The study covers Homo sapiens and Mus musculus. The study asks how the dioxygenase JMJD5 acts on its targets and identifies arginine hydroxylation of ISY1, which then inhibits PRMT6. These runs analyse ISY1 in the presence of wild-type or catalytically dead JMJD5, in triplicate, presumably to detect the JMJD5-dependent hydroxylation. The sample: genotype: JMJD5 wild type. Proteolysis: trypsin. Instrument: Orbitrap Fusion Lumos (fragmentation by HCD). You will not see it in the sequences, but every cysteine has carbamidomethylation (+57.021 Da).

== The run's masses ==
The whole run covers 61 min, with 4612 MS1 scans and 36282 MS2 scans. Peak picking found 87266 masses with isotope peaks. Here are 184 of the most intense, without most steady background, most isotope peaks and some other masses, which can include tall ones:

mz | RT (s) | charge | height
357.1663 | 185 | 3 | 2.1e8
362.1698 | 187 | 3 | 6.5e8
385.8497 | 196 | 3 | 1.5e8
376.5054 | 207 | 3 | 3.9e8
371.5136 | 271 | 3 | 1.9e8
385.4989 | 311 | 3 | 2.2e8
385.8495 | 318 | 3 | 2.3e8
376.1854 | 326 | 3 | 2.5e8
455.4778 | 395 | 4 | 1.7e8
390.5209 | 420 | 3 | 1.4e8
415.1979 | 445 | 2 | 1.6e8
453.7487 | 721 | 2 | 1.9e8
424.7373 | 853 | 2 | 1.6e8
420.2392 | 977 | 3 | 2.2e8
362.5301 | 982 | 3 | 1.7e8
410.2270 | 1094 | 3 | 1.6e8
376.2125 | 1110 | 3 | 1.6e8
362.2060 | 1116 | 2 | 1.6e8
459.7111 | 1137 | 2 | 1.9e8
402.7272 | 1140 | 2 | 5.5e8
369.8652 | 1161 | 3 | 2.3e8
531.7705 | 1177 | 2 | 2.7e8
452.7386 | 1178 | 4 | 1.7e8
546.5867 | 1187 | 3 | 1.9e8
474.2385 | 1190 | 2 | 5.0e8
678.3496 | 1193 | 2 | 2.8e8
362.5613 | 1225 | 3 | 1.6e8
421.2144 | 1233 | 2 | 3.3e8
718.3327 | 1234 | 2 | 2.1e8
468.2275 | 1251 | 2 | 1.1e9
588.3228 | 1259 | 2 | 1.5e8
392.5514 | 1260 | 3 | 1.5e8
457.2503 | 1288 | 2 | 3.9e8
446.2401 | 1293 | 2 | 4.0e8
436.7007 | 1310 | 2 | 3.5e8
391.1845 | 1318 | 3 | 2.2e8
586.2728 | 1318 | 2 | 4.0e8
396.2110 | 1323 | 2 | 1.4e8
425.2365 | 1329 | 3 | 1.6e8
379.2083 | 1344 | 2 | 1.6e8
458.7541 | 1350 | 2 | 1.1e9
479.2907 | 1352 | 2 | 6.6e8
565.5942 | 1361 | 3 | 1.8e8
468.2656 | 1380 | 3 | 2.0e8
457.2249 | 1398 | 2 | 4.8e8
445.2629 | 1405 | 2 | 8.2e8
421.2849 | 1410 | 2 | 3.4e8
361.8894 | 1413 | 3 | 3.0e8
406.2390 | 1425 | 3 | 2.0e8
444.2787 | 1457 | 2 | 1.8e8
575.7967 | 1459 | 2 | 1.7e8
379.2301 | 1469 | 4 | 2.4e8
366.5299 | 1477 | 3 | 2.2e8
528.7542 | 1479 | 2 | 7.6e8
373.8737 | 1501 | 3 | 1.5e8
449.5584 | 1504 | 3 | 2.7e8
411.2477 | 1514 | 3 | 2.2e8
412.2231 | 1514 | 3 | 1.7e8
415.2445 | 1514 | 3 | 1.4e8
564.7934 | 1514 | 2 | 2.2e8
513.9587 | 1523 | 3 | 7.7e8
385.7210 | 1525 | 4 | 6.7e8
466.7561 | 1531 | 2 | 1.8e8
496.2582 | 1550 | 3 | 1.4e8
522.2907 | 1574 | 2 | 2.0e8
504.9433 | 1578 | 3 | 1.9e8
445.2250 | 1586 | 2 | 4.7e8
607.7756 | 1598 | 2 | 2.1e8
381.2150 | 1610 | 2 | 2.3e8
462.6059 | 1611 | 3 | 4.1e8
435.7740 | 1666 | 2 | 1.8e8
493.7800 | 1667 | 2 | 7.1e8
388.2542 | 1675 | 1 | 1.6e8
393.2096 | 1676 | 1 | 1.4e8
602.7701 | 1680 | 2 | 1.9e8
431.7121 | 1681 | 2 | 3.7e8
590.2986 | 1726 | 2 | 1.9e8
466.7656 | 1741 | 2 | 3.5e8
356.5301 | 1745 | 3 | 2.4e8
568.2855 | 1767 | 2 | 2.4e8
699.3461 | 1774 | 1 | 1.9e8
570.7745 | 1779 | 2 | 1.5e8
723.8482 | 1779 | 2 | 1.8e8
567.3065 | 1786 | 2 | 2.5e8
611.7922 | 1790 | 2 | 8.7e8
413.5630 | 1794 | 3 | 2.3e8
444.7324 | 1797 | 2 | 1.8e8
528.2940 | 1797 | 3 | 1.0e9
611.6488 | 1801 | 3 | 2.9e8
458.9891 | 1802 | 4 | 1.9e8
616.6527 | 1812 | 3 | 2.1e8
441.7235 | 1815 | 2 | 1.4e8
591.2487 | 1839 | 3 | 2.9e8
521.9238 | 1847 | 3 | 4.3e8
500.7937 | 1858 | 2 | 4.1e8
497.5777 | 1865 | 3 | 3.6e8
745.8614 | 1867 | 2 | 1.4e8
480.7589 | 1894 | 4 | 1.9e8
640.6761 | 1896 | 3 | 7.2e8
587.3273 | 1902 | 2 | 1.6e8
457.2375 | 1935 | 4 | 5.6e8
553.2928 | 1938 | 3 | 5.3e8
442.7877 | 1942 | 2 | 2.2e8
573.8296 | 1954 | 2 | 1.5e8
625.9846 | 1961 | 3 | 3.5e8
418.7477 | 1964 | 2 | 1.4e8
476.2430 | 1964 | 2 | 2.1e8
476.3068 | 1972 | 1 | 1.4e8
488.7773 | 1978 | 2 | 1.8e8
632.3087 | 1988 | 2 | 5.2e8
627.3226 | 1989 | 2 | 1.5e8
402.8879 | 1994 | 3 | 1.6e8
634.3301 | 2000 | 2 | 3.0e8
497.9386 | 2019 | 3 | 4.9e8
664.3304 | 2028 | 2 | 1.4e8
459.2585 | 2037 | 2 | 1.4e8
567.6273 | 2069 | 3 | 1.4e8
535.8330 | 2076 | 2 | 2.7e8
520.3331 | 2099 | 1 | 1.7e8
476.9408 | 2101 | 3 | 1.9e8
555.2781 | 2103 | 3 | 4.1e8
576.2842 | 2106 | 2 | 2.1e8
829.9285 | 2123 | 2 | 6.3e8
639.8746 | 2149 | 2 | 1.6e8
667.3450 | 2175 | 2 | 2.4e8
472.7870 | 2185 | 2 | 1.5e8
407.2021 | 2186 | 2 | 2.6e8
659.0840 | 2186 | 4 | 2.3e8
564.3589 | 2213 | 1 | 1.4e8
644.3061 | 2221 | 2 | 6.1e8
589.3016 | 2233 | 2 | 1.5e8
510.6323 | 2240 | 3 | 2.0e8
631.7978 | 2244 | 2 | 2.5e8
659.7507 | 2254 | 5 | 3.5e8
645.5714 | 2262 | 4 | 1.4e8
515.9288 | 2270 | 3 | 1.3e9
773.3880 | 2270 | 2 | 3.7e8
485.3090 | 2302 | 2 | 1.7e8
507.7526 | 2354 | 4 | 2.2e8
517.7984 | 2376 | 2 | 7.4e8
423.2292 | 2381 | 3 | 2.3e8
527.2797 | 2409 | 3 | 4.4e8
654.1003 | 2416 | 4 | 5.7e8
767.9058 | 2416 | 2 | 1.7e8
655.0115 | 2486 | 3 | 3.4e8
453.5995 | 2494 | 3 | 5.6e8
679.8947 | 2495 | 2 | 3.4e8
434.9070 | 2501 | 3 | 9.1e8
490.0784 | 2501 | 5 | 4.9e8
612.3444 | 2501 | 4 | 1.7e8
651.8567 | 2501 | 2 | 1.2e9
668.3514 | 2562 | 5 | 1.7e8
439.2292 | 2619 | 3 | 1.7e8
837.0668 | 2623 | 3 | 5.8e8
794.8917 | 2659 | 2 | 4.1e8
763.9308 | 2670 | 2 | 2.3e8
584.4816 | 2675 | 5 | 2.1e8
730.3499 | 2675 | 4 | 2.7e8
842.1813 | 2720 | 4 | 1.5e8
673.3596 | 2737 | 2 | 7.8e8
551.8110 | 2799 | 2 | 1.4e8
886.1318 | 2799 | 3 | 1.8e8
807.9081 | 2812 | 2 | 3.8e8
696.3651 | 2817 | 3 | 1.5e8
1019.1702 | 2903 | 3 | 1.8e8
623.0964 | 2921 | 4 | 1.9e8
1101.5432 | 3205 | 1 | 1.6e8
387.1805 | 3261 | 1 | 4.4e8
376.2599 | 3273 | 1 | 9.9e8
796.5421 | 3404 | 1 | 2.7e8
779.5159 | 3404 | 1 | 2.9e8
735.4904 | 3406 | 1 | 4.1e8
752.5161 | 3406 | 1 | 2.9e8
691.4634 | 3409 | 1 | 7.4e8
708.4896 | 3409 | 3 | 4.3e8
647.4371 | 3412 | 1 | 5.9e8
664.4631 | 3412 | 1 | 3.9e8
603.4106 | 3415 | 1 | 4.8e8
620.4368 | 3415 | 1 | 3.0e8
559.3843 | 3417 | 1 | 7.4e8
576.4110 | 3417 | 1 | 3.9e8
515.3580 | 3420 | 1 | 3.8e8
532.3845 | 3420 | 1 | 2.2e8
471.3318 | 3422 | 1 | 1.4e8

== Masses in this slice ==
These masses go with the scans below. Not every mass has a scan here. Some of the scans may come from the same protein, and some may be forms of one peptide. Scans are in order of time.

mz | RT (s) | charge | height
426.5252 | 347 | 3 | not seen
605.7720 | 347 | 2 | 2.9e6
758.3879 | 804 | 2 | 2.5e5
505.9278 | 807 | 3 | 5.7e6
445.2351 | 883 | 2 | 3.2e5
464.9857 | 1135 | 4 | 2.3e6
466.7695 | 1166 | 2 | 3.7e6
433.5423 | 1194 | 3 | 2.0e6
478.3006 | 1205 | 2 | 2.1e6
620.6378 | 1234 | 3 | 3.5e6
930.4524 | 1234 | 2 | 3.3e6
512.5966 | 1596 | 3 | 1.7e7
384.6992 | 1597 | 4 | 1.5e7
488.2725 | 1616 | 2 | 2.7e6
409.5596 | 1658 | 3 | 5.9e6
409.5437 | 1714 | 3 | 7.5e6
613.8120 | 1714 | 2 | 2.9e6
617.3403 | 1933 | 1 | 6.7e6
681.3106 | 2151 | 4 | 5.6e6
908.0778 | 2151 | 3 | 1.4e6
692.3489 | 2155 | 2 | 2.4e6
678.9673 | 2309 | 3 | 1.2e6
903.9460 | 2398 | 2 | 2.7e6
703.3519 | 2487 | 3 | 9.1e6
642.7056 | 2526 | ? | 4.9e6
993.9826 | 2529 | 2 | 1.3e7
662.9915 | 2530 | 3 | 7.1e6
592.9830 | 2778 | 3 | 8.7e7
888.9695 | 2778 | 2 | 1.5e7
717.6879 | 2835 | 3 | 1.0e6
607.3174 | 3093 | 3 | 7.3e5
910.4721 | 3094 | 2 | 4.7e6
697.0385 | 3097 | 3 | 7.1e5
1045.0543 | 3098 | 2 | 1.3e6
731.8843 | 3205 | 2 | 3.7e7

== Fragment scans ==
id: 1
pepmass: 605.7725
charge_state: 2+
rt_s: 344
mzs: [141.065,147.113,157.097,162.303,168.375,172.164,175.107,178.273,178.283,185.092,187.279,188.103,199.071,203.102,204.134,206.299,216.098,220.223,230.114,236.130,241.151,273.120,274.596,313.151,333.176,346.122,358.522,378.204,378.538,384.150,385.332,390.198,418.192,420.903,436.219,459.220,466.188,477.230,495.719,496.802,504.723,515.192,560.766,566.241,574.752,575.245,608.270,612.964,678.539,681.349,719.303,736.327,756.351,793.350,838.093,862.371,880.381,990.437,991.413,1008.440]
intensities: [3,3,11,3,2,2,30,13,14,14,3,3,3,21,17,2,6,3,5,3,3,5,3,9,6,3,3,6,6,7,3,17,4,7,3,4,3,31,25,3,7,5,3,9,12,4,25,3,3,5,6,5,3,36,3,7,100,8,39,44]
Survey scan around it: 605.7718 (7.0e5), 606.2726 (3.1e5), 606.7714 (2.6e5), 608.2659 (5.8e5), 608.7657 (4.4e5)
Peak annotations: y1 = 147.113, y2 = 204.134, y3 = 333.176, y4 = 390.198, y5 = 477.230, y6 = 608.270, y7 = 736.327, y8 = 793.350, y9 = 880.381, y10 = 1008.440, y10^2 = 504.723, b2 = 203.102, b4 = 418.192, y5-H2O = 459.220, y7-NH3 = 719.303, y9-H2O = 862.371, y10-H2O = 990.437, y10-NH3 = 991.413, y10-H2O^2 = 495.719, b2-H2O = 185.092, b3-H2O = 313.151, a2 = 175.107, int. QS-CO = 188.103, int. QS = 216.098, int. TQ = 230.114, int. QSG = 273.120
Rank 1: TTQSGQMSGEGK
Conf.: 0.99

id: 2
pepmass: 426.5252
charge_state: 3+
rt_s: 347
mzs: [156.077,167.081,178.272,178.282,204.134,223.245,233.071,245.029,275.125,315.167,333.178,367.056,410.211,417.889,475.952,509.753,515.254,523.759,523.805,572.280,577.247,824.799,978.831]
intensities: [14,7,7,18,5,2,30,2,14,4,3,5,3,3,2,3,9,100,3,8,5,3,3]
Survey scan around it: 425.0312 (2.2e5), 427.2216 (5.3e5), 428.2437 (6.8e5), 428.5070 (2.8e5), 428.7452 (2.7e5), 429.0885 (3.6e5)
Peak annotations: y2 = 204.134, y3 = 333.178, y5 = 577.247, b5 = 515.254, b6 = 572.280, y3-H2O = 315.167
Rank 1: GSRVDGEDEEGK
Conf.: 0.90

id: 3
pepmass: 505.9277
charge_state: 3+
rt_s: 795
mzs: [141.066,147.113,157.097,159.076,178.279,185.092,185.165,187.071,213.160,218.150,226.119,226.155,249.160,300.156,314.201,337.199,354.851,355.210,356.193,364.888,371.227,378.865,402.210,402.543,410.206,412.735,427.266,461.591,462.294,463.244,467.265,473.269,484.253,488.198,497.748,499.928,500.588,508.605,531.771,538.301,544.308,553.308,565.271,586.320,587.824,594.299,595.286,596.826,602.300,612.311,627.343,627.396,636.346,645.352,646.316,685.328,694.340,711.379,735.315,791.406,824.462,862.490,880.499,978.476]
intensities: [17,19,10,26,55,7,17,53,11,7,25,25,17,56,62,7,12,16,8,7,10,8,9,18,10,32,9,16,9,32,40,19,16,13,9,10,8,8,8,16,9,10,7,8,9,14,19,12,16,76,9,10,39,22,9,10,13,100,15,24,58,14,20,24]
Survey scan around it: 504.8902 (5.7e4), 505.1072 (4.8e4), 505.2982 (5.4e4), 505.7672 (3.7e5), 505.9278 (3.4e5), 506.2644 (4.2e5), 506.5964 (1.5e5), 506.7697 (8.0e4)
Peak annotations: y1 = 147.113, y5 = 627.396, y5^2 = 314.201, y8 = 978.476, y10^2 = 602.300, y12^2 = 694.340, b2 = 226.155, b3^2 = 157.097, b5 = 538.301, b12^2 = 685.328, y8-H3PO4 = 880.499, y10-H3PO4^2 = 553.308, y11-H3PO4^2 = 596.826, y12-H3PO4^2 = 645.352, b8-H3PO4 = 791.406, b12-H3PO4^2 = 636.346, parent-H3PO4^3 = 473.269, parent-H2O^3 = 499.928, int. PSPQ = 410.206
Rank 1: KPSPQPSS(+79.97)PRQVK
Conf.: 0.90
Alternative assignments: KPSPQPS(+79.97)SPRQVK (prob. 0.10)
Too few site-determining ions to place the modification firmly.

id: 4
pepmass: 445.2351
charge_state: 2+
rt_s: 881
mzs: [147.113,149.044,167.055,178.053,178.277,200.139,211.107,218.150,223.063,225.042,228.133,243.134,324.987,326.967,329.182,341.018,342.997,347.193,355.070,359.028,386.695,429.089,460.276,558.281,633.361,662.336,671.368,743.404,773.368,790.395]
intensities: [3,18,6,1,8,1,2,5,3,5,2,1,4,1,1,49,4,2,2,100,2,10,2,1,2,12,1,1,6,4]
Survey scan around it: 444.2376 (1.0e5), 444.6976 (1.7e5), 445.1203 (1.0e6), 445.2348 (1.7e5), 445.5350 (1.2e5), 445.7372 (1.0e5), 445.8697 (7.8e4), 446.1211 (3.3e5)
Peak annotations: y1 = 147.113, y2 = 218.150, y3 = 347.193, y4 = 460.276, y6 = 662.336, y7 = 790.395, b2 = 228.133, y3-H2O = 329.182, y5-NH3 = 558.281, y7-NH3 = 773.368, y7-H2O^2 = 386.695, b2-NH3 = 211.107, a2 = 200.139
Rank 1: VQSDLEAK
Conf.: 0.99

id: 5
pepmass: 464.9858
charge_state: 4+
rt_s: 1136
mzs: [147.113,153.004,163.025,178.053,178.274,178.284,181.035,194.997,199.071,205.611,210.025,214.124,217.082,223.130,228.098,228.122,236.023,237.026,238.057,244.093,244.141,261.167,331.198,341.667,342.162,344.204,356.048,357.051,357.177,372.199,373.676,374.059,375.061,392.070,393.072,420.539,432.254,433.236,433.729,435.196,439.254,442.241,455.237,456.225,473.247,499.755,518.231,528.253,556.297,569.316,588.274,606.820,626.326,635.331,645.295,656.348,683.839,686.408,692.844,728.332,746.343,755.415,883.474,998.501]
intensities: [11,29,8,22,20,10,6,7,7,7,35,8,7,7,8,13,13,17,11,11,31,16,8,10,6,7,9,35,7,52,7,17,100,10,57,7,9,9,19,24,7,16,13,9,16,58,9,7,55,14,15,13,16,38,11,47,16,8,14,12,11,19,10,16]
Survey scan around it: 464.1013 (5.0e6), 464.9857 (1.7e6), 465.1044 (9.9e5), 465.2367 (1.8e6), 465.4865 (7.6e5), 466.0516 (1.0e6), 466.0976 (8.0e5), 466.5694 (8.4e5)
Peak annotations: y1 = 147.113, y3 = 432.254, y4 = 569.316, y5 = 656.348, y6 = 755.415, y7 = 883.474, y7^2 = 442.241, y8 = 998.501, y8^2 = 499.755, y9^2 = 556.297, y10^2 = 606.820, y11^2 = 635.331, y12^2 = 692.844, b2 = 244.141, b3 = 372.199, b4 = 473.247, b5 = 588.274, b6 = 645.295, b7 = 746.343, b7^2 = 373.676, y7-H2O^2 = 433.236, y7-NH3^2 = 433.729, y11-H2O^2 = 626.326, y12-H2O^2 = 683.839, b4-H2O = 455.237, b4-NH3 = 456.225, b4-H2O^2 = 228.122, b7-H2O = 728.332, a3 = 344.204, int. TD-H2O = 199.071, int. TD = 217.082, int. DQ = 244.093, int. LDQ = 357.177
Rank 1: RSQTDGTLDQVSHREK
Conf.: 0.99

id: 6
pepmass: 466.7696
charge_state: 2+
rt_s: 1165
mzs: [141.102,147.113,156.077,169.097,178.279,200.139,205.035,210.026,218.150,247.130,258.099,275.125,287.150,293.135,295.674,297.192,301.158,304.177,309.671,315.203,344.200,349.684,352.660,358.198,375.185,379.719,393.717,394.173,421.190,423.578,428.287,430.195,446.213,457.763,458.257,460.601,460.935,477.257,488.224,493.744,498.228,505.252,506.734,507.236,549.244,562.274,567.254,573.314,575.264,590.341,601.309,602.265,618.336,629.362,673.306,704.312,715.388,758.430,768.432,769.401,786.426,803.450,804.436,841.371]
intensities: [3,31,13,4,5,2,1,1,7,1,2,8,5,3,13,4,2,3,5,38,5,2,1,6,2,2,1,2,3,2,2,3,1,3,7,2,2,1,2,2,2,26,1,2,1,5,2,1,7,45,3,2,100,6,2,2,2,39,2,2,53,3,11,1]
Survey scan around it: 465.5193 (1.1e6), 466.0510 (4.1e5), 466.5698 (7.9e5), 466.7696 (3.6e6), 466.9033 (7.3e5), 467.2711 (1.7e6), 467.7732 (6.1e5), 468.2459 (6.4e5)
Peak annotations: y1 = 147.113, y2 = 218.150, y3 = 315.203, y4 = 428.287, y6 = 629.362, b2 = 304.177, b4 = 505.252, b5 = 618.336, b5^2 = 309.671, b6 = 715.388, b6^2 = 358.198, b7 = 786.426, b7^2 = 393.717, y2-H2O = 200.139, y3-H2O = 297.192, y7-NH3 = 768.432, b2-NH3 = 287.150, b4-NH3 = 488.224, b5-NH3 = 601.309, b5-NH3^2 = 301.158, b6-NH3^2 = 349.684, b7-NH3 = 769.401, a4 = 477.257, a5 = 590.341, a7 = 758.430, parent-H2O^2 = 457.763, parent-NH3^2 = 458.257, int. PA-CO = 141.102, int. PA = 169.097
Rank 1: FRSNLPAK
Conf.: 0.99

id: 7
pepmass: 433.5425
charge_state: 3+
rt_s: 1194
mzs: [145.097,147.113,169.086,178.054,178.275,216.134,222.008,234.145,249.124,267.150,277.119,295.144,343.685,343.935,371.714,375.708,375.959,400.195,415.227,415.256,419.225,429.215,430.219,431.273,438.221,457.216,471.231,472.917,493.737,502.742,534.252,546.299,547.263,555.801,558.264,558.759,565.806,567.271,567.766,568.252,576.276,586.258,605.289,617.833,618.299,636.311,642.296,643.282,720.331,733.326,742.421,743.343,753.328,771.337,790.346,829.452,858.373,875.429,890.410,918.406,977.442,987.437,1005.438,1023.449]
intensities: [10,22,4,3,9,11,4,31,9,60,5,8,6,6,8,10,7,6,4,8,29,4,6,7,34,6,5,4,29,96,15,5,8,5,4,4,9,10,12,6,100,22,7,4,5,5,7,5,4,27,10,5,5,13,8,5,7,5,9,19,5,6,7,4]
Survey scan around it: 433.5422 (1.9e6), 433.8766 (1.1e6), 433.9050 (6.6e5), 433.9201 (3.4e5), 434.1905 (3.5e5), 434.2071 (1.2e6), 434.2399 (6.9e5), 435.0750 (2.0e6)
Peak annotations: y1 = 147.113, y2 = 234.145, y4 = 419.225, y5 = 534.252, y6 = 605.289, y8 = 875.429, y8^2 = 438.221, y9^2 = 502.742, y10^2 = 576.276, b2 = 295.144, y2-H2O = 216.134, y8-H2O^2 = 429.215, y9-H2O^2 = 493.737, y10-H2O^2 = 567.271, y10-NH3^2 = 567.766, a2 = 267.150, int. FE-CO = 249.124, int. FE = 277.119, int. ENR = 400.195, int. NRAN(+0.98) = 457.216, int. ENRA = 471.231, int. FENR = 547.263
Rank 1: FFENRAN(+0.98)GQSK
Conf.: 0.99

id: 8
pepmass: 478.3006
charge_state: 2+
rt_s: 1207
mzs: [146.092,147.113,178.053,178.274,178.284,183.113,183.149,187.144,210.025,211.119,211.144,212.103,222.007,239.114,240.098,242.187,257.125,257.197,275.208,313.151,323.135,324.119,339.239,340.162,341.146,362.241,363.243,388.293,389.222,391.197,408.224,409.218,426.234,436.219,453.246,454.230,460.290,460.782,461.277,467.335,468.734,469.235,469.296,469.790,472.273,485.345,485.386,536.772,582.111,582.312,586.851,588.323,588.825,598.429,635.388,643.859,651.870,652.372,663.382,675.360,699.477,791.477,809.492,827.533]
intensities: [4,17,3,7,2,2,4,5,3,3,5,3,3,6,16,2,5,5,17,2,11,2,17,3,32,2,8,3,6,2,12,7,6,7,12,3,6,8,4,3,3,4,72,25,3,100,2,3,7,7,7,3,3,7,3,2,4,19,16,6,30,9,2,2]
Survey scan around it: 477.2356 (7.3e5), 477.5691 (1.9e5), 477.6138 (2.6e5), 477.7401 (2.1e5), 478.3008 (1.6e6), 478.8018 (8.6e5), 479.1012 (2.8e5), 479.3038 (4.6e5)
Peak annotations: y1 = 147.113, y2 = 275.208, y3 = 388.293, y4 = 485.345, y5 = 598.429, y6 = 699.477, y7 = 827.533, b2 = 257.125, b7 = 809.492, y2-H2O = 257.197, y4-H2O = 467.335, b2-H2O = 239.114, b2-NH3 = 240.098, b3-H2O = 340.162, b3-NH3 = 341.146, b4-H2O = 453.246, b4-NH3 = 454.230, b6-H2O = 663.382, b7-H2O = 791.477, parent-H2O^2 = 469.296, parent-NH3^2 = 469.790, int. IP-CO = 183.149, int. IP = 211.144, int. LK = 242.187, int. PLK = 339.239
Rank 1: QQTIPLKK
Conf.: 0.99

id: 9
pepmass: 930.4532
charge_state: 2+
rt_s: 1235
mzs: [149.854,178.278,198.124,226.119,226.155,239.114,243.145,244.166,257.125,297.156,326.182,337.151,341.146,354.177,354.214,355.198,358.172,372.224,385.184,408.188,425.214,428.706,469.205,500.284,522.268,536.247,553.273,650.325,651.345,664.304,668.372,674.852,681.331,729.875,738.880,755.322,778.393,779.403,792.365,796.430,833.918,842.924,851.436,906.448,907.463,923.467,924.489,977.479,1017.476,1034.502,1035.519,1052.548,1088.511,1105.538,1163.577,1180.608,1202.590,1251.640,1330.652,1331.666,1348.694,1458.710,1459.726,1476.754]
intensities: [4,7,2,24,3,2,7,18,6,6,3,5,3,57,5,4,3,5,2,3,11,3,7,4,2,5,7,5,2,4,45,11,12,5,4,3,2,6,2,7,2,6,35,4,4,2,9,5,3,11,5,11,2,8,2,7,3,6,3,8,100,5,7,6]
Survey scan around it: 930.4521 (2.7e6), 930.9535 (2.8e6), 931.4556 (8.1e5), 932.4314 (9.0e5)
Peak annotations: y2 = 244.166, y3 = 372.224, y4 = 500.284, y6 = 668.372, y7 = 796.430, y8 = 924.489, y9 = 1052.548, y10 = 1180.608, y11 = 1251.640, y12 = 1348.694, y12^2 = 674.852, y13 = 1476.754, y13^2 = 738.880, y15^2 = 851.436, y2-H2O = 226.155, y3-H2O = 354.214, y3-NH3 = 355.198, y6-NH3 = 651.345, y7-NH3 = 779.403, y8-NH3 = 907.463, y9-NH3 = 1035.519, y10-NH3 = 1163.577, y12-NH3 = 1331.666, y13-NH3 = 1459.726, y15-NH3^2 = 842.924, int. PQ-CO = 198.124, int. PQ = 226.119, int. QQ = 257.125, int. QPA = 297.156, int. PQQ = 354.177, int. QQQ = 385.184, int. QQPA = 425.214, int. PQQPA = 522.268, int. PAQQQ = 553.273, int. PQQPAQ = 650.325, int. PAQQQQ = 681.331
Rank 1: (+43.01)-DPQQPAQQQQPAQQPK
Conf.: 0.90

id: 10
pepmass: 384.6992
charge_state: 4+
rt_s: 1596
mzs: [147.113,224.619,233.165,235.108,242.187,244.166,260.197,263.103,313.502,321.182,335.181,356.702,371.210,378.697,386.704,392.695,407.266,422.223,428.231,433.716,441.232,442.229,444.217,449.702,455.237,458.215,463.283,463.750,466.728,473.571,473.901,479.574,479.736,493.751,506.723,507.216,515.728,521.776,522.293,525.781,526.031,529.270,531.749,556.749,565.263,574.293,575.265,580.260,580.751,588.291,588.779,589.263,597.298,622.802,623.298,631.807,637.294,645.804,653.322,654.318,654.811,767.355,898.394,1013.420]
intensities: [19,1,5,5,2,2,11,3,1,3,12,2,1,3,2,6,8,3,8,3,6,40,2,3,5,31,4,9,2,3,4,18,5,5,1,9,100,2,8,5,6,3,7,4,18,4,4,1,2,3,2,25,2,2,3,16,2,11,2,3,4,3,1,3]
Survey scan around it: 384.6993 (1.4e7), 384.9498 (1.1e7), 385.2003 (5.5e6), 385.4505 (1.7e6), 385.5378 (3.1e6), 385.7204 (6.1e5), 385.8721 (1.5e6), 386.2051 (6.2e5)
Peak annotations: y1 = 147.113, y2 = 260.197, y3 = 407.266, y4 = 522.293, y10^3 = 441.232, y11^3 = 479.574, b7^2 = 442.229, b9^2 = 565.263, y2-H2O = 242.187, b7-NH3^2 = 433.716, b9-NH3^2 = 556.749
Rank 1: VDNRRQNMDFLK
Conf.: 0.99

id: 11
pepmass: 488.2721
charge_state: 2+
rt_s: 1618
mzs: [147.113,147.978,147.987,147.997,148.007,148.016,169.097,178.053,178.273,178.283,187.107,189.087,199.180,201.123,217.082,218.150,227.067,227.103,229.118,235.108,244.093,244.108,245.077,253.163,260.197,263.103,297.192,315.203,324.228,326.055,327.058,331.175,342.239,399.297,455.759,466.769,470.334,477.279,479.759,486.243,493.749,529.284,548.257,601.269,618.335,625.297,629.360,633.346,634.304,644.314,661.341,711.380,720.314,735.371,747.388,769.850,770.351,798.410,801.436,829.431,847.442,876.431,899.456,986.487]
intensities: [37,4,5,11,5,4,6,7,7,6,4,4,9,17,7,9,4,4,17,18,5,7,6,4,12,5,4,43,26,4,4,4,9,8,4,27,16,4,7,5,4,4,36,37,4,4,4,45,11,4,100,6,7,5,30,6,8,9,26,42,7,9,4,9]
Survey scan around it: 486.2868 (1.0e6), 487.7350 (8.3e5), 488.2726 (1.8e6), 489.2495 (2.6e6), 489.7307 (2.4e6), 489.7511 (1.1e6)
Relative to scan 6, the neutral mass is about 43.00 Da heavier. The peaks in common include scan 6's y1, y2, y3 and y6. Moved by the same mass, divided by the ion's charge: that scan's b4 to 548.257, b5 to 661.341, b5^2 to 331.175, b7 to 829.431.
Peak annotations: y1 = 147.113, y2 = 218.150, y3 = 315.203, y6 = 629.360, b4 = 548.257, b5 = 661.341, b5^2 = 331.175, b7 = 829.431, y2-NH3 = 201.123, y3-H2O = 297.192, b5-NH3 = 644.314, a5 = 633.346, a7 = 801.436, parent-NH3^2 = 479.759
Rank 1: (+43.01)-FRSNLPAK
Conf.: 0.80
Alternative assignments: other (prob. 0.20)

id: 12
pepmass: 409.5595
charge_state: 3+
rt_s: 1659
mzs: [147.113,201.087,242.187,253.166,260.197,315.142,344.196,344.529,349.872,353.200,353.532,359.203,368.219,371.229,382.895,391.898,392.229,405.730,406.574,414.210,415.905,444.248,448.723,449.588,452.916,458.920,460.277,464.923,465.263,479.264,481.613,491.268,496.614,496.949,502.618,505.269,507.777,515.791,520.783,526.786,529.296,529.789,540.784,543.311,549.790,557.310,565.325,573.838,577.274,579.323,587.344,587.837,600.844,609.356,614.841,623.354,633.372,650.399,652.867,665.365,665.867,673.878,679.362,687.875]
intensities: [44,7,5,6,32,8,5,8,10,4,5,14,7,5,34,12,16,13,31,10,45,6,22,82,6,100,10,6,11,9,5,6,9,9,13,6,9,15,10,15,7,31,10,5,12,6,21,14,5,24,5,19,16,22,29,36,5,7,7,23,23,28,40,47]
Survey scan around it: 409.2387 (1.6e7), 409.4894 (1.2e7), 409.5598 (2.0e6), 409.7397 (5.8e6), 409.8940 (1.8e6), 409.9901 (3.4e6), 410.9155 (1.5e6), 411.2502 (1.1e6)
Peak annotations: y1 = 147.113, y5 = 650.399, b2 = 315.142, b3 = 414.210, b4 = 577.274, b6^2 = 448.723, b7^2 = 505.269, b8^2 = 540.784, y5-NH3 = 633.372
Rank 1: (+43.01)-RDVYYRLAK
Conf.: 0.25
Alternative assignments: other (prob. 0.75)

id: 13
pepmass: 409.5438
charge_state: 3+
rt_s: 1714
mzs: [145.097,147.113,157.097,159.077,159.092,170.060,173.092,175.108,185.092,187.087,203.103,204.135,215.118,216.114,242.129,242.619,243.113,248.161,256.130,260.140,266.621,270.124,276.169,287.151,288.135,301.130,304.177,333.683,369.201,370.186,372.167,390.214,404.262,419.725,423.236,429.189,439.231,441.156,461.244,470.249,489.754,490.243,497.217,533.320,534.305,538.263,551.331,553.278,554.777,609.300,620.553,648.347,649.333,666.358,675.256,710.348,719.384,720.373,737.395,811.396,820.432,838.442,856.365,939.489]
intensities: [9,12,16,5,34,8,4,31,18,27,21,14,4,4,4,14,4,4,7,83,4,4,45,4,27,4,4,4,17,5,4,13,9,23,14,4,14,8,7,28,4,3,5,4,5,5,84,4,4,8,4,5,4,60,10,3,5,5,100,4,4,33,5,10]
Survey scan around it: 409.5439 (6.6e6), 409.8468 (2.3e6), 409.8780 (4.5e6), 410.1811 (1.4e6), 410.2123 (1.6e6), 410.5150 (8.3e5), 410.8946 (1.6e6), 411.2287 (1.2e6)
Peak annotations: y1 = 147.113, y2 = 248.161, y3 = 404.262, y4 = 551.331, y4^2 = 276.169, y5 = 666.358, y5^2 = 333.683, y6 = 737.395, y6^2 = 369.201, y7 = 838.442, y7^2 = 419.725, y8 = 939.489, y8^2 = 470.249, b2 = 288.135, y4-H2O = 533.320, y4-NH3 = 534.305, y5-H2O = 648.347, y5-NH3 = 649.333, y6-H2O = 719.384, y6-NH3 = 720.373, y7-H2O = 820.432, y8-H2O^2 = 461.244, y9-NH3^2 = 554.777, b2-H2O = 270.124, a2 = 260.140, int. TA-CO = 145.097, int. TA = 173.092, int. TT-CO = 175.108, int. TT-H2O = 185.092, int. TT = 203.103, int. FR = 304.177, int. ADFR = 490.243, W immonium = 159.092
Rank 1: TWTTADFRTK
Conf.: 0.99

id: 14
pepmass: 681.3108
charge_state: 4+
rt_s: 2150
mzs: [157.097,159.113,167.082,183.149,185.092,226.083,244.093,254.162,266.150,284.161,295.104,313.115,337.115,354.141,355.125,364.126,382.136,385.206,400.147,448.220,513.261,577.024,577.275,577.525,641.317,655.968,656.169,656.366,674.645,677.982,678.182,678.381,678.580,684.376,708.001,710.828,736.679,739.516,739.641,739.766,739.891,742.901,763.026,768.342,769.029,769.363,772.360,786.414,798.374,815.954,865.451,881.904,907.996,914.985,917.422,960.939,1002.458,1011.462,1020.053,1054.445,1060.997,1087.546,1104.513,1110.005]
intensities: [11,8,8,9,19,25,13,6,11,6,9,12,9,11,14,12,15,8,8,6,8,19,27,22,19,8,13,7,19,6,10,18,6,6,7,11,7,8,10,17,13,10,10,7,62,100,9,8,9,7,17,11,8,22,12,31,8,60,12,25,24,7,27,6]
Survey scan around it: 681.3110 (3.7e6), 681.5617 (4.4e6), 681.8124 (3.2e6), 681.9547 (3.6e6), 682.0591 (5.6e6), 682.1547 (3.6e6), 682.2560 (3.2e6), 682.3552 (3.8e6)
Peak annotations: y3 = 448.220, y7 = 1054.445, y10^2 = 710.828, y11^2 = 768.342, y13^2 = 881.904, y14^2 = 917.422, y15^2 = 960.939, y16^2 = 1011.462, y16^3 = 674.645, y17^2 = 1060.997, y18^2 = 1104.513, y18^3 = 736.679, y19^3 = 769.029, b2 = 244.093, y16-H2O^2 = 1002.458, b2-H2O = 226.083, b3-H2O = 313.115, b4-H2O = 400.147, int. PSV-H2O = 266.150, int. PSV = 284.161, int. DHT = 354.141, int. PSVT = 385.206, y19^3 isotope = 769.363
Rank 1: ENSSPSVTSANLDHTKPCWYWDK
Conf.: 0.99

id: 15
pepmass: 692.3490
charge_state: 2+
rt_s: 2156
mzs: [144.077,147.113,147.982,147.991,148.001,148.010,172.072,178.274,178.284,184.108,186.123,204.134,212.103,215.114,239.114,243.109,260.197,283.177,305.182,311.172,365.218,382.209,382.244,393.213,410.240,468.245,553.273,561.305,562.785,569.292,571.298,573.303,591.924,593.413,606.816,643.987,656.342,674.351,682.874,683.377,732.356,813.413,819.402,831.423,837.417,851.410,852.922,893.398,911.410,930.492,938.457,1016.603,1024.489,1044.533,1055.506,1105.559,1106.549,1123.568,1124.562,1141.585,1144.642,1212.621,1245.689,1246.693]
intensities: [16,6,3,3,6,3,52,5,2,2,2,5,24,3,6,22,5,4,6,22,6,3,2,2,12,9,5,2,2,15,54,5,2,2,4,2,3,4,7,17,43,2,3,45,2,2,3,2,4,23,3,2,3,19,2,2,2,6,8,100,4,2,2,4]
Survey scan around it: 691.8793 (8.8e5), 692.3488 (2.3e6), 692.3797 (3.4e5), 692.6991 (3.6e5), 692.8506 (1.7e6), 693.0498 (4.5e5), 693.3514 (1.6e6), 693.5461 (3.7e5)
Peak annotations: y1 = 147.113, y2 = 204.134, y3 = 305.182, y4 = 468.245, y5 = 569.292, y6 = 732.356, y7 = 831.423, y8 = 930.492, y9 = 1044.533, y10 = 1141.585, y10^2 = 571.298, y11 = 1212.621, y11^2 = 606.816, b2 = 172.072, b3 = 243.109, b6 = 553.273, y2-H2O = 186.123, y7-H2O = 813.413, y10-H2O = 1123.568, y10-NH3 = 1124.562, y10-NH3^2 = 562.785, a2 = 144.077, a3 = 215.114, int. PN-CO = 184.108, int. PN = 212.103, int. PNV = 311.172, int. APNV = 382.209, int. PNVV = 410.240, int. PNVVY = 573.303, int. PNVVYT = 674.351
Rank 1: (+43.01)-GAAPNVVYTYTGK
Conf.: 0.85
Alternative assignments: other (prob. 0.15)

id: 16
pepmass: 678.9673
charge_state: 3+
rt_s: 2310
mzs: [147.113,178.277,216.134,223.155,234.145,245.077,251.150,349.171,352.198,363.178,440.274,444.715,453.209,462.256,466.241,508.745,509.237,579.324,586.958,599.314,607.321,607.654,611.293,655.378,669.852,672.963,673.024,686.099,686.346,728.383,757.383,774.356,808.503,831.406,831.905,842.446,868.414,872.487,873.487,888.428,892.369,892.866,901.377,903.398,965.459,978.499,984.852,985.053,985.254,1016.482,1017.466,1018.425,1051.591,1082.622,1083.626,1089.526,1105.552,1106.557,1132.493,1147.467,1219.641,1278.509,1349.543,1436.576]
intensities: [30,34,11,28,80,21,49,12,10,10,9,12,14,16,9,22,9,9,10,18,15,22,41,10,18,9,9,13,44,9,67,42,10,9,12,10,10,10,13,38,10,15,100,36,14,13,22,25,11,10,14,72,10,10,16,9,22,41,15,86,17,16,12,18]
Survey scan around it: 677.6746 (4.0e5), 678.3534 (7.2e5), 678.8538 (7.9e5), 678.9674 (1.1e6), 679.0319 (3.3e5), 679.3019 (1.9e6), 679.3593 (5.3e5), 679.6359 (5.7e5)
Peak annotations: y1 = 147.113, y2 = 234.145, y3 = 349.171, y4 = 462.256, y5 = 599.314, y6 = 686.346, y7 = 757.383, y8 = 888.428, y8^2 = 444.715, y9 = 1017.466, y9^2 = 509.237, y10 = 1132.493, b2 = 363.178, b4 = 611.293, b5 = 774.356, b6 = 903.398, b7 = 1018.425, b8 = 1147.467, b9 = 1278.509, b10 = 1349.543, b11 = 1436.576, b14^2 = 901.377, y2-H2O = 216.134, b14-H2O^2 = 892.369, b14-NH3^2 = 892.866, parent-H2O^3 = 672.963, int. HL-CO = 223.155, int. ED = 245.077, int. HL = 251.150, int. SHLD = 453.209
Rank 1: (+43.01)-YRTFYEDEMASHLDSK
Conf.: 0.75
Alternative assignments: other (prob. 0.25)

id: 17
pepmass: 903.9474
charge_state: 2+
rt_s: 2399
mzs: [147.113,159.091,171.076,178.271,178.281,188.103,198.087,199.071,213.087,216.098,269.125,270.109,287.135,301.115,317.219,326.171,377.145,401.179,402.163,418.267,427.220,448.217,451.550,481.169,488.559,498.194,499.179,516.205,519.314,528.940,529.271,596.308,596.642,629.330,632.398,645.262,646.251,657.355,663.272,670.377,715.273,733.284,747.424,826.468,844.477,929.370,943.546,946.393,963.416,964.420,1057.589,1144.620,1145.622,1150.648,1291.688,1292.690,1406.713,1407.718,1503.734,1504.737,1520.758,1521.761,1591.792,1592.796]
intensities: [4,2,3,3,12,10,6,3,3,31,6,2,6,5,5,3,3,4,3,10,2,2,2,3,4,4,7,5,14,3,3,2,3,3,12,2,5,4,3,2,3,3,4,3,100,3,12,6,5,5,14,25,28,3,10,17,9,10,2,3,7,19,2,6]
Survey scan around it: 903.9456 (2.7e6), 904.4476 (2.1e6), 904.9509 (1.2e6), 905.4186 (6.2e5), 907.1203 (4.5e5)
Peak annotations: y1 = 147.113, y3 = 317.219, y4 = 418.267, y5 = 519.314, y6 = 632.398, y7 = 747.424, y8 = 844.477, y9 = 943.546, y10 = 1057.589, y11 = 1144.620, y12 = 1291.688, y13 = 1406.713, y14 = 1520.758, y15 = 1591.792, b2 = 216.098, b3 = 287.135, b4 = 401.179, b5 = 516.205, b6 = 663.272, b9 = 963.416, y8-H2O = 826.468, y14-NH3 = 1503.734, b2-H2O = 198.087, b2-NH3 = 199.071, b3-H2O = 269.125, b3-NH3 = 270.109, b5-H2O = 498.194, b5-NH3 = 499.179, b6-H2O = 645.262, b6-NH3 = 646.251, b7-NH3 = 733.284, b9-NH3 = 946.393, a2 = 188.103, int. PD = 213.087, int. AND = 301.115, int. PDI = 326.171, int. NDF = 377.145, int. TAND = 402.163, int. PDIT = 427.220, int. FSNV = 448.217, b9 isotope = 964.420, y11 isotope = 1145.622, y13 isotope = 1407.718, y14-NH3 isotope = 1504.737
Rank 1: NTANDFSNVPDITTGLK
Conf.: 0.99

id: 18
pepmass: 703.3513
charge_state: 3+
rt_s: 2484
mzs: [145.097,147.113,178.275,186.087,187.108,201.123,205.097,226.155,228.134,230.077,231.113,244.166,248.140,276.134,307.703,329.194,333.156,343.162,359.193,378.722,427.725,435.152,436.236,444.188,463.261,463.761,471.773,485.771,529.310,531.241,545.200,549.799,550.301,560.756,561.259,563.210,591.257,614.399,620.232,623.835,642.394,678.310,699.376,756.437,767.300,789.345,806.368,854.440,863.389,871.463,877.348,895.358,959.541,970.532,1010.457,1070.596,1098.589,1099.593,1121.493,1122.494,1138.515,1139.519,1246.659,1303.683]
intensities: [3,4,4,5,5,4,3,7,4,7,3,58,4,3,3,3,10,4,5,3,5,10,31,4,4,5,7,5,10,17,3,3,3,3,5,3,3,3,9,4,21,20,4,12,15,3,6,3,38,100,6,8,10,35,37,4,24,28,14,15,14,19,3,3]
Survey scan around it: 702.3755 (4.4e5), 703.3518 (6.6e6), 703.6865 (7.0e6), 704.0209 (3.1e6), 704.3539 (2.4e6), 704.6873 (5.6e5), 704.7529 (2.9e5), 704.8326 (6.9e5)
Peak annotations: y1 = 147.113, y2 = 244.166, y3 = 359.193, y5 = 531.241, y6 = 678.310, y7 = 806.368, y8 = 863.389, y9 = 1010.457, y10 = 1138.515, b3 = 329.194, b5 = 529.310, b6 = 642.394, b7 = 756.437, b7^2 = 378.722, b8 = 871.463, b8^2 = 436.236, b9 = 970.532, b9^2 = 485.771, b10 = 1098.589, b10^2 = 549.799, y2-H2O = 226.155, y7-NH3 = 789.345, y10-NH3 = 1121.493, y10-H2O^2 = 560.756, b8-NH3 = 854.440, b8-NH3^2 = 427.725, a2 = 145.097, a6 = 614.399, a10 = 1070.596, int. GQ = 186.087, int. SL = 201.123, int. FG = 205.097, int. LN = 228.134, int. ND = 230.077, int. QF-CO = 248.140, int. QF = 276.134, int. QFG = 333.156, int. LND = 343.162, int. FGDD = 435.152, b10^2 isotope = 550.301, b10 isotope = 1099.593, y10-NH3 isotope = 1122.494, y10 isotope = 1139.519
Rank 1: TARSLLNDVQFGQFGDDPK
Conf.: 0.99

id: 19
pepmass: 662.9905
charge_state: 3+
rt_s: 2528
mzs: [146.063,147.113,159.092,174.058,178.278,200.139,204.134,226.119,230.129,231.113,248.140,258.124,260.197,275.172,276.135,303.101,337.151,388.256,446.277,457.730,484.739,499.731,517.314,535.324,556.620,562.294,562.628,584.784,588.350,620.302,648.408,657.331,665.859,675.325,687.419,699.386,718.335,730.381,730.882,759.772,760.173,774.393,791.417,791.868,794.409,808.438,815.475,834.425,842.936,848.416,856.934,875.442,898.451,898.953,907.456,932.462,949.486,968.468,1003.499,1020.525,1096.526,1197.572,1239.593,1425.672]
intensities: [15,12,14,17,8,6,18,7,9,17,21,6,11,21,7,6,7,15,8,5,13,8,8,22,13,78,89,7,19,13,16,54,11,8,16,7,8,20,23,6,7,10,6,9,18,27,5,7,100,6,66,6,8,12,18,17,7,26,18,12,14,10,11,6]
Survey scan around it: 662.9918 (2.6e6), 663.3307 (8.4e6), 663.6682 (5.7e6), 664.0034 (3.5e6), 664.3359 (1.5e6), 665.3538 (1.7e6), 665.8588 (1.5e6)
Peak annotations: y1 = 147.113, y2 = 260.197, y3 = 446.277, y4 = 517.314, y5 = 588.350, y6 = 687.419, y7 = 815.475, y11^2 = 665.859, y12^2 = 730.381, y13^2 = 794.409, y14^2 = 842.936, y14^3 = 562.294, y15^2 = 907.456, b1 = 174.058, b2 = 303.101, y14-NH3^2 = 834.425, y15-H2O^2 = 898.451, a1 = 146.063, W immonium = 159.092, y14^3 isotope = 562.628, y12^2 isotope = 730.882, y15-H2O^2 isotope = 898.953
Rank 1: (+42.01)-MEPQEERETQVAAWLK
Conf.: 0.99
Probable co-eluting peptide: QFPRYVTGACCLFLAGK, 3+, precursor 663.33. Ions: y2 = 204.134, y3 = 275.172, b2 = 276.135, y4 = 388.256, y5 = 535.324, y6 = 648.408, b6 = 791.417, y7 = 808.438, b8 = 949.486, y8 = 968.468, b9 = 1020.525, y10 = 1096.526, y11 = 1197.572

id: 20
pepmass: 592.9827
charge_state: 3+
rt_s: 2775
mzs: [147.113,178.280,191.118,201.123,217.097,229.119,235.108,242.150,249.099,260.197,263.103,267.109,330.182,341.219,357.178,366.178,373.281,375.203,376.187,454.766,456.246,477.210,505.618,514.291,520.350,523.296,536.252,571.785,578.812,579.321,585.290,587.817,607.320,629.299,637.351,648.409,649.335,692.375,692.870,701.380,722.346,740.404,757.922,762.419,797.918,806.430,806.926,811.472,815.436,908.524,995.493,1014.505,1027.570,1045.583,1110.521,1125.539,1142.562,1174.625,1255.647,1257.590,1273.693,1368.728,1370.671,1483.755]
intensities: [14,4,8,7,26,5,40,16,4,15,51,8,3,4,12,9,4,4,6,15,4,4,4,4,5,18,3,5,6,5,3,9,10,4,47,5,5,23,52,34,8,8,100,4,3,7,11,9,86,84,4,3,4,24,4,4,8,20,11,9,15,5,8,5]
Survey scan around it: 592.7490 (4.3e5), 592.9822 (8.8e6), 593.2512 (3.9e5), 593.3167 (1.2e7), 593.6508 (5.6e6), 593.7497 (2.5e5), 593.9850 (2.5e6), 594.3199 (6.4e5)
Peak annotations: y1 = 147.113, y2 = 260.197, y3 = 373.281, y4 = 520.350, y5 = 648.409, y6 = 811.472, y7 = 908.524, y7^2 = 454.766, y8 = 1045.583, y8^2 = 523.296, y9 = 1174.625, y9^2 = 587.817, y10 = 1273.693, y10^2 = 637.351, y11^2 = 701.380, y12^2 = 757.922, y12^3 = 505.618, y13^2 = 815.436, b2 = 263.103, b3 = 376.187, b10 = 1257.590, b10^2 = 629.299, y9-H2O^2 = 578.812, y11-H2O^2 = 692.375, y11-NH3^2 = 692.870, y13-H2O^2 = 806.430, a2 = 235.108, int. DL-CO = 201.123, int. DL = 229.119, int. LQ = 242.150, int. EH-H2O = 249.099, int. EH = 267.109, int. LQV = 341.219, int. DLQ = 357.178, int. VEH = 366.178, int. DLQV = 456.246, int. PYQF = 536.252, int. PYQFL = 649.335, int. PYQFLL = 762.419, y13-H2O^2 isotope = 806.926
Rank 1: FDLQVEHPYQFLLK
Conf.: 0.99

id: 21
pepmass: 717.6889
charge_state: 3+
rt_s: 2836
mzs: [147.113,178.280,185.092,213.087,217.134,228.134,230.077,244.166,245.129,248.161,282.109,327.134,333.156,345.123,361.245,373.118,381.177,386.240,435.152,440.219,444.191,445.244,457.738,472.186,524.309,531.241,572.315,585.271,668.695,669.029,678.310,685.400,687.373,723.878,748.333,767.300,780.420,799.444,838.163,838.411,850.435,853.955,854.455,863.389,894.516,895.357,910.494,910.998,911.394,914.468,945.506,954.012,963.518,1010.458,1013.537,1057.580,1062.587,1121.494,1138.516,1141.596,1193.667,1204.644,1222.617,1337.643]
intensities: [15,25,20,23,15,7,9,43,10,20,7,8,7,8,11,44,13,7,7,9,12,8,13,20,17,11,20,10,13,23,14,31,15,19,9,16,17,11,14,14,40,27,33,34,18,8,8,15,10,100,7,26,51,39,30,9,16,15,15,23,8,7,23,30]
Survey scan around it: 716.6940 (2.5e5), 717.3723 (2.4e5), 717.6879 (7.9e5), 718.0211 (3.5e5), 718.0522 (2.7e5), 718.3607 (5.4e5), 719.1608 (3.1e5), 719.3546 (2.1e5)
Against scan 18, this peptide measures about 43.01 Da heavier. The peaks in common include scan 18's y1, y2, y5, y6, y8, y9 and y10. Shifted by that mass, divided by the ion's charge: scan 18's b5 to 572.315, b6 to 685.400, b7 to 799.444, b8 to 914.468, b8^2 to 457.738.
Peak annotations: y1 = 147.113, y2 = 244.166, y5 = 531.241, y6 = 678.310, y8 = 863.389, y9 = 1010.458, y10 = 1138.516, b5 = 572.315, b6 = 685.400, b7 = 799.444, b8 = 914.468, b8^2 = 457.738, b9 = 1013.537, b10 = 1141.596, y10-NH3 = 1121.494, int. QFG = 333.156, int. FGDD = 435.152
Rank 1: (+43.01)-TARSLLNDVQFGQFGDDPK
Conf.: 0.70
Alternative assignments: other (prob. 0.30)

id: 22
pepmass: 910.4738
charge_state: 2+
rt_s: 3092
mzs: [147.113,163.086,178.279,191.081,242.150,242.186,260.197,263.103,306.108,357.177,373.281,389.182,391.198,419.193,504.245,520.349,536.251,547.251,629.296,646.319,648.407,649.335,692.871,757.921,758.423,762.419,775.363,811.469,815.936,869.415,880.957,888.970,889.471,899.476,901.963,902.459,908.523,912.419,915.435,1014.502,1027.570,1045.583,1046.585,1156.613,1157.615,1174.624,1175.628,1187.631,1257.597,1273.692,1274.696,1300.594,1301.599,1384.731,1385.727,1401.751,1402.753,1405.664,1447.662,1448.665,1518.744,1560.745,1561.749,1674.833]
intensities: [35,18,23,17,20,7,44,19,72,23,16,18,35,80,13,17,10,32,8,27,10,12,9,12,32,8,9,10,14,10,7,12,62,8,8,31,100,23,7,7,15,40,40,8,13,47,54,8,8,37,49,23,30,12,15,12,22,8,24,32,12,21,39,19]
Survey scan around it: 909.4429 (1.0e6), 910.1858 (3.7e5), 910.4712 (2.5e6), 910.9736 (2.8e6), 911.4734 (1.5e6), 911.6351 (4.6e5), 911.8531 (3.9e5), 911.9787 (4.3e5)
Relative to scan 20, the neutral mass is about 43.01 Da heavier. Recurring here: scan 20's y4, y5, y6, y7, y8, y9, y10 and y12^2. Shifted by that mass: scan 20's b2 to 306.108, b3 to 419.193, b10 to 1300.594.
Peak annotations: y1 = 147.113, y2 = 260.197, y3 = 373.281, y4 = 520.349, y5 = 648.407, y6 = 811.469, y7 = 908.523, y8 = 1045.583, y9 = 1174.624, y10 = 1273.692, y11 = 1401.751, y12^2 = 757.921, b1 = 191.081, b2 = 306.108, b3 = 419.193, b4 = 547.251, b5 = 646.319, b6 = 775.363, b7 = 912.419, b10 = 1300.594, b11 = 1447.662, b12 = 1560.745, y2-H2O = 242.186, y9-H2O = 1156.613, y11-NH3 = 1384.731, y11-NH3^2 = 692.871, b5-NH3 = 629.296, a1 = 163.086, a3 = 391.198, parent-NH3^2 = 901.963, int. LQ = 242.150, int. DLQ = 357.177, int. PYQ = 389.182, int. PYQF = 536.251, int. PYQFL = 649.335, int. PYQFLL = 762.419, y8 isotope = 1046.585, y9 isotope = 1175.628, y10 isotope = 1274.696, b10 isotope = 1301.599, y11-NH3 isotope = 1385.727, b11 isotope = 1448.665, b12 isotope = 1561.749
Rank 1: (+43.01)-FDLQVEHPYQFLLK
Conf.: 0.85
Alternative assignments: other (prob. 0.15)

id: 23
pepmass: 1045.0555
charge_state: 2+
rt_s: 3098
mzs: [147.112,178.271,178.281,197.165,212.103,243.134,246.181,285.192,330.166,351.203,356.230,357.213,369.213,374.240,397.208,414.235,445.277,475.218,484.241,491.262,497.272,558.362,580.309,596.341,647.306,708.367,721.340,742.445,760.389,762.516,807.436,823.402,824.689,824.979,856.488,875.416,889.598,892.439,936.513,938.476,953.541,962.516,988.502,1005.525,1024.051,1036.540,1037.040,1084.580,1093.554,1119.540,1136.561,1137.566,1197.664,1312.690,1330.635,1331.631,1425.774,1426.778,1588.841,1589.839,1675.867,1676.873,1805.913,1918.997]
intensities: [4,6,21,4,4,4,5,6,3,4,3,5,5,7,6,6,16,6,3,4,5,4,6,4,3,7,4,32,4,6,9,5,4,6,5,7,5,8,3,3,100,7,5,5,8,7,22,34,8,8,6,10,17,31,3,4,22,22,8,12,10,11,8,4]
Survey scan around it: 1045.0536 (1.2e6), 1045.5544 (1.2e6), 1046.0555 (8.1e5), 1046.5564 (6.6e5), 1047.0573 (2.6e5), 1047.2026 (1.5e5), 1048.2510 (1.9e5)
Peak annotations: y1 = 147.112, y2 = 246.181, y3 = 374.240, y4 = 445.277, y5 = 558.362, y7 = 742.445, y8 = 856.488, y9 = 953.541, y10 = 1084.580, y11 = 1197.664, y12 = 1312.690, y13 = 1425.774, y14 = 1588.841, y15 = 1675.867, b2 = 285.192, b3 = 414.235, b7 = 892.439, b8 = 1005.525, b9 = 1136.561, y3-H2O = 356.230, y3-NH3 = 357.213, y9-NH3 = 936.513, b3-NH3 = 397.208, b4-NH3 = 484.241, b5-NH3 = 647.306, b6-NH3 = 760.389, b7-NH3 = 875.416, b8-NH3 = 988.502, b9-NH3 = 1119.540, b11-NH3 = 1330.635, parent-NH3^2 = 1036.540, int. PN = 212.103, int. LE = 243.134, int. LES = 330.166, int. PSLA = 369.213, int. PSLAQ = 497.272, int. PNPSLA = 580.309, int. PSLAQV = 596.341, b11-NH3 isotope = 1331.631, y13 isotope = 1426.778, y14 isotope = 1589.839, y15 isotope = 1676.873
Rank 1: (+43.01)-KLESYLDLMPNPSLAQVK
Conf.: 0.90

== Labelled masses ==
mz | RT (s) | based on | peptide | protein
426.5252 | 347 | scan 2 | GSRVDGEDEEGK | AKAP8L
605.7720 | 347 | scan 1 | TTQSGQMSGEGK | CPSF6
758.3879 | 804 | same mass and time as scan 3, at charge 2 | KPSPQPSS(+79.97)PRQVK (site uncertain) | CCNK
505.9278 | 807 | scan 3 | KPSPQPSS(+79.97)PRQVK (site uncertain) | CCNK
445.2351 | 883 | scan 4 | VQSDLEAK | KIAA0586 (or a close relative)
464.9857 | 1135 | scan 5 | RSQTDGTLDQVSHREK | TIAM2
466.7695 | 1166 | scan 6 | FRSNLPAK | RPL35A
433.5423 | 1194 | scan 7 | FFENRAN(+0.98)GQSK | CPSF6
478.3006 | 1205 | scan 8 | QQTIPLKK | HAUS1
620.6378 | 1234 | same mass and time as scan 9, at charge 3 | (+43.01)-DPQQPAQQQQPAQQPK | CCNK
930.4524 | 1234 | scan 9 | (+43.01)-DPQQPAQQQQPAQQPK | CCNK
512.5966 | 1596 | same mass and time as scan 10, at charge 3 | VDNRRQNMDFLK | HAUS1
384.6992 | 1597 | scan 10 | VDNRRQNMDFLK | HAUS1
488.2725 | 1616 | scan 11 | (+43.01)-FRSNLPAK (uncertain) | RPL35A, if the peptide is right
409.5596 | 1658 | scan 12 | (+43.01)-RDVYYRLAK (only a guess) | FTSJ1, if the peptide is right
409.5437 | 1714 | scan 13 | TWTTADFRTK | AKAP8L
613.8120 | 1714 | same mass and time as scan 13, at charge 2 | TWTTADFRTK | AKAP8L
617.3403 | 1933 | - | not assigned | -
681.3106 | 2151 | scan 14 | ENSSPSVTSANLDHTKPCWYWDK | CCNK
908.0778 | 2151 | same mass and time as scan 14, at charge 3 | ENSSPSVTSANLDHTKPCWYWDK | CCNK
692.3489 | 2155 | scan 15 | (+43.01)-GAAPNVVYTYTGK | CPSF6
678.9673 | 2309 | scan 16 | (+43.01)-YRTFYEDEMASHLDSK (uncertain) | AKAP8L, if the peptide is right
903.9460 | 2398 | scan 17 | NTANDFSNVPDITTGLK | TIAM2
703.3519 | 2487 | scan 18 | TARSLLNDVQFGQFGDDPK | CCNK
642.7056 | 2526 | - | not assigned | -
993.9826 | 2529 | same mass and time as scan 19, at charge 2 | (+42.01)-MEPQEERETQVAAWLK | HAUS1
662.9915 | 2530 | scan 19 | (+42.01)-MEPQEERETQVAAWLK | HAUS1
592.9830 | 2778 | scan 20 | FDLQVEHPYQFLLK | CCNK
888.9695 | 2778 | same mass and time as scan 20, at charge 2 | FDLQVEHPYQFLLK | CCNK
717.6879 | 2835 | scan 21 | (+43.01)-TARSLLNDVQFGQFGDDPK (uncertain) | CCNK, if the peptide is right
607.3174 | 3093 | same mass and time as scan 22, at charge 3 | (+43.01)-FDLQVEHPYQFLLK | CCNK
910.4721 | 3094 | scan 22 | (+43.01)-FDLQVEHPYQFLLK | CCNK
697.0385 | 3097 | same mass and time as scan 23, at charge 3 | (+43.01)-KLESYLDLMPNPSLAQVK | HAUS1
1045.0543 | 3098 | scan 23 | (+43.01)-KLESYLDLMPNPSLAQVK | HAUS1
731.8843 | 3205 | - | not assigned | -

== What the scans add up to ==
- Scans 1, 7 and 15: 3 peptides of Cleavage and polyadenylation specificity factor subunit 6 (CPSF6, Q16630). These scans cover residues 67-79, 114-124 and 174-185 of its 551 residues.
- Scans 2 and 13: 2 peptides of A-kinase anchor protein 8-like (AKAP8L, Q9ULX6). These scans cover residues 265-274 and 325-336 of its 646 residues. Scan 16 may belong here too.
- Scans 3, 9, 14, 18, 20 and 22: 5 peptides of Cyclin-K (CCNK, O75909). These scans cover residues 6-28, 119-137, 153-166 and 306-334 of its 580 residues. Scan 21 may belong here too.
- Scans 5 and 17: 2 peptides of Rho guanine nucleotide exchange factor TIAM2 (TIAM2, Q8IVF5). These scans cover residues 1018-1050 of its 1701 residues.
- Scans 8, 10, 19 and 23: 4 peptides of HAUS augmin-like complex subunit 1 (HAUS1, Q96CS2). These scans cover residues 1-16, 175-186 and 229-254 of its 278 residues.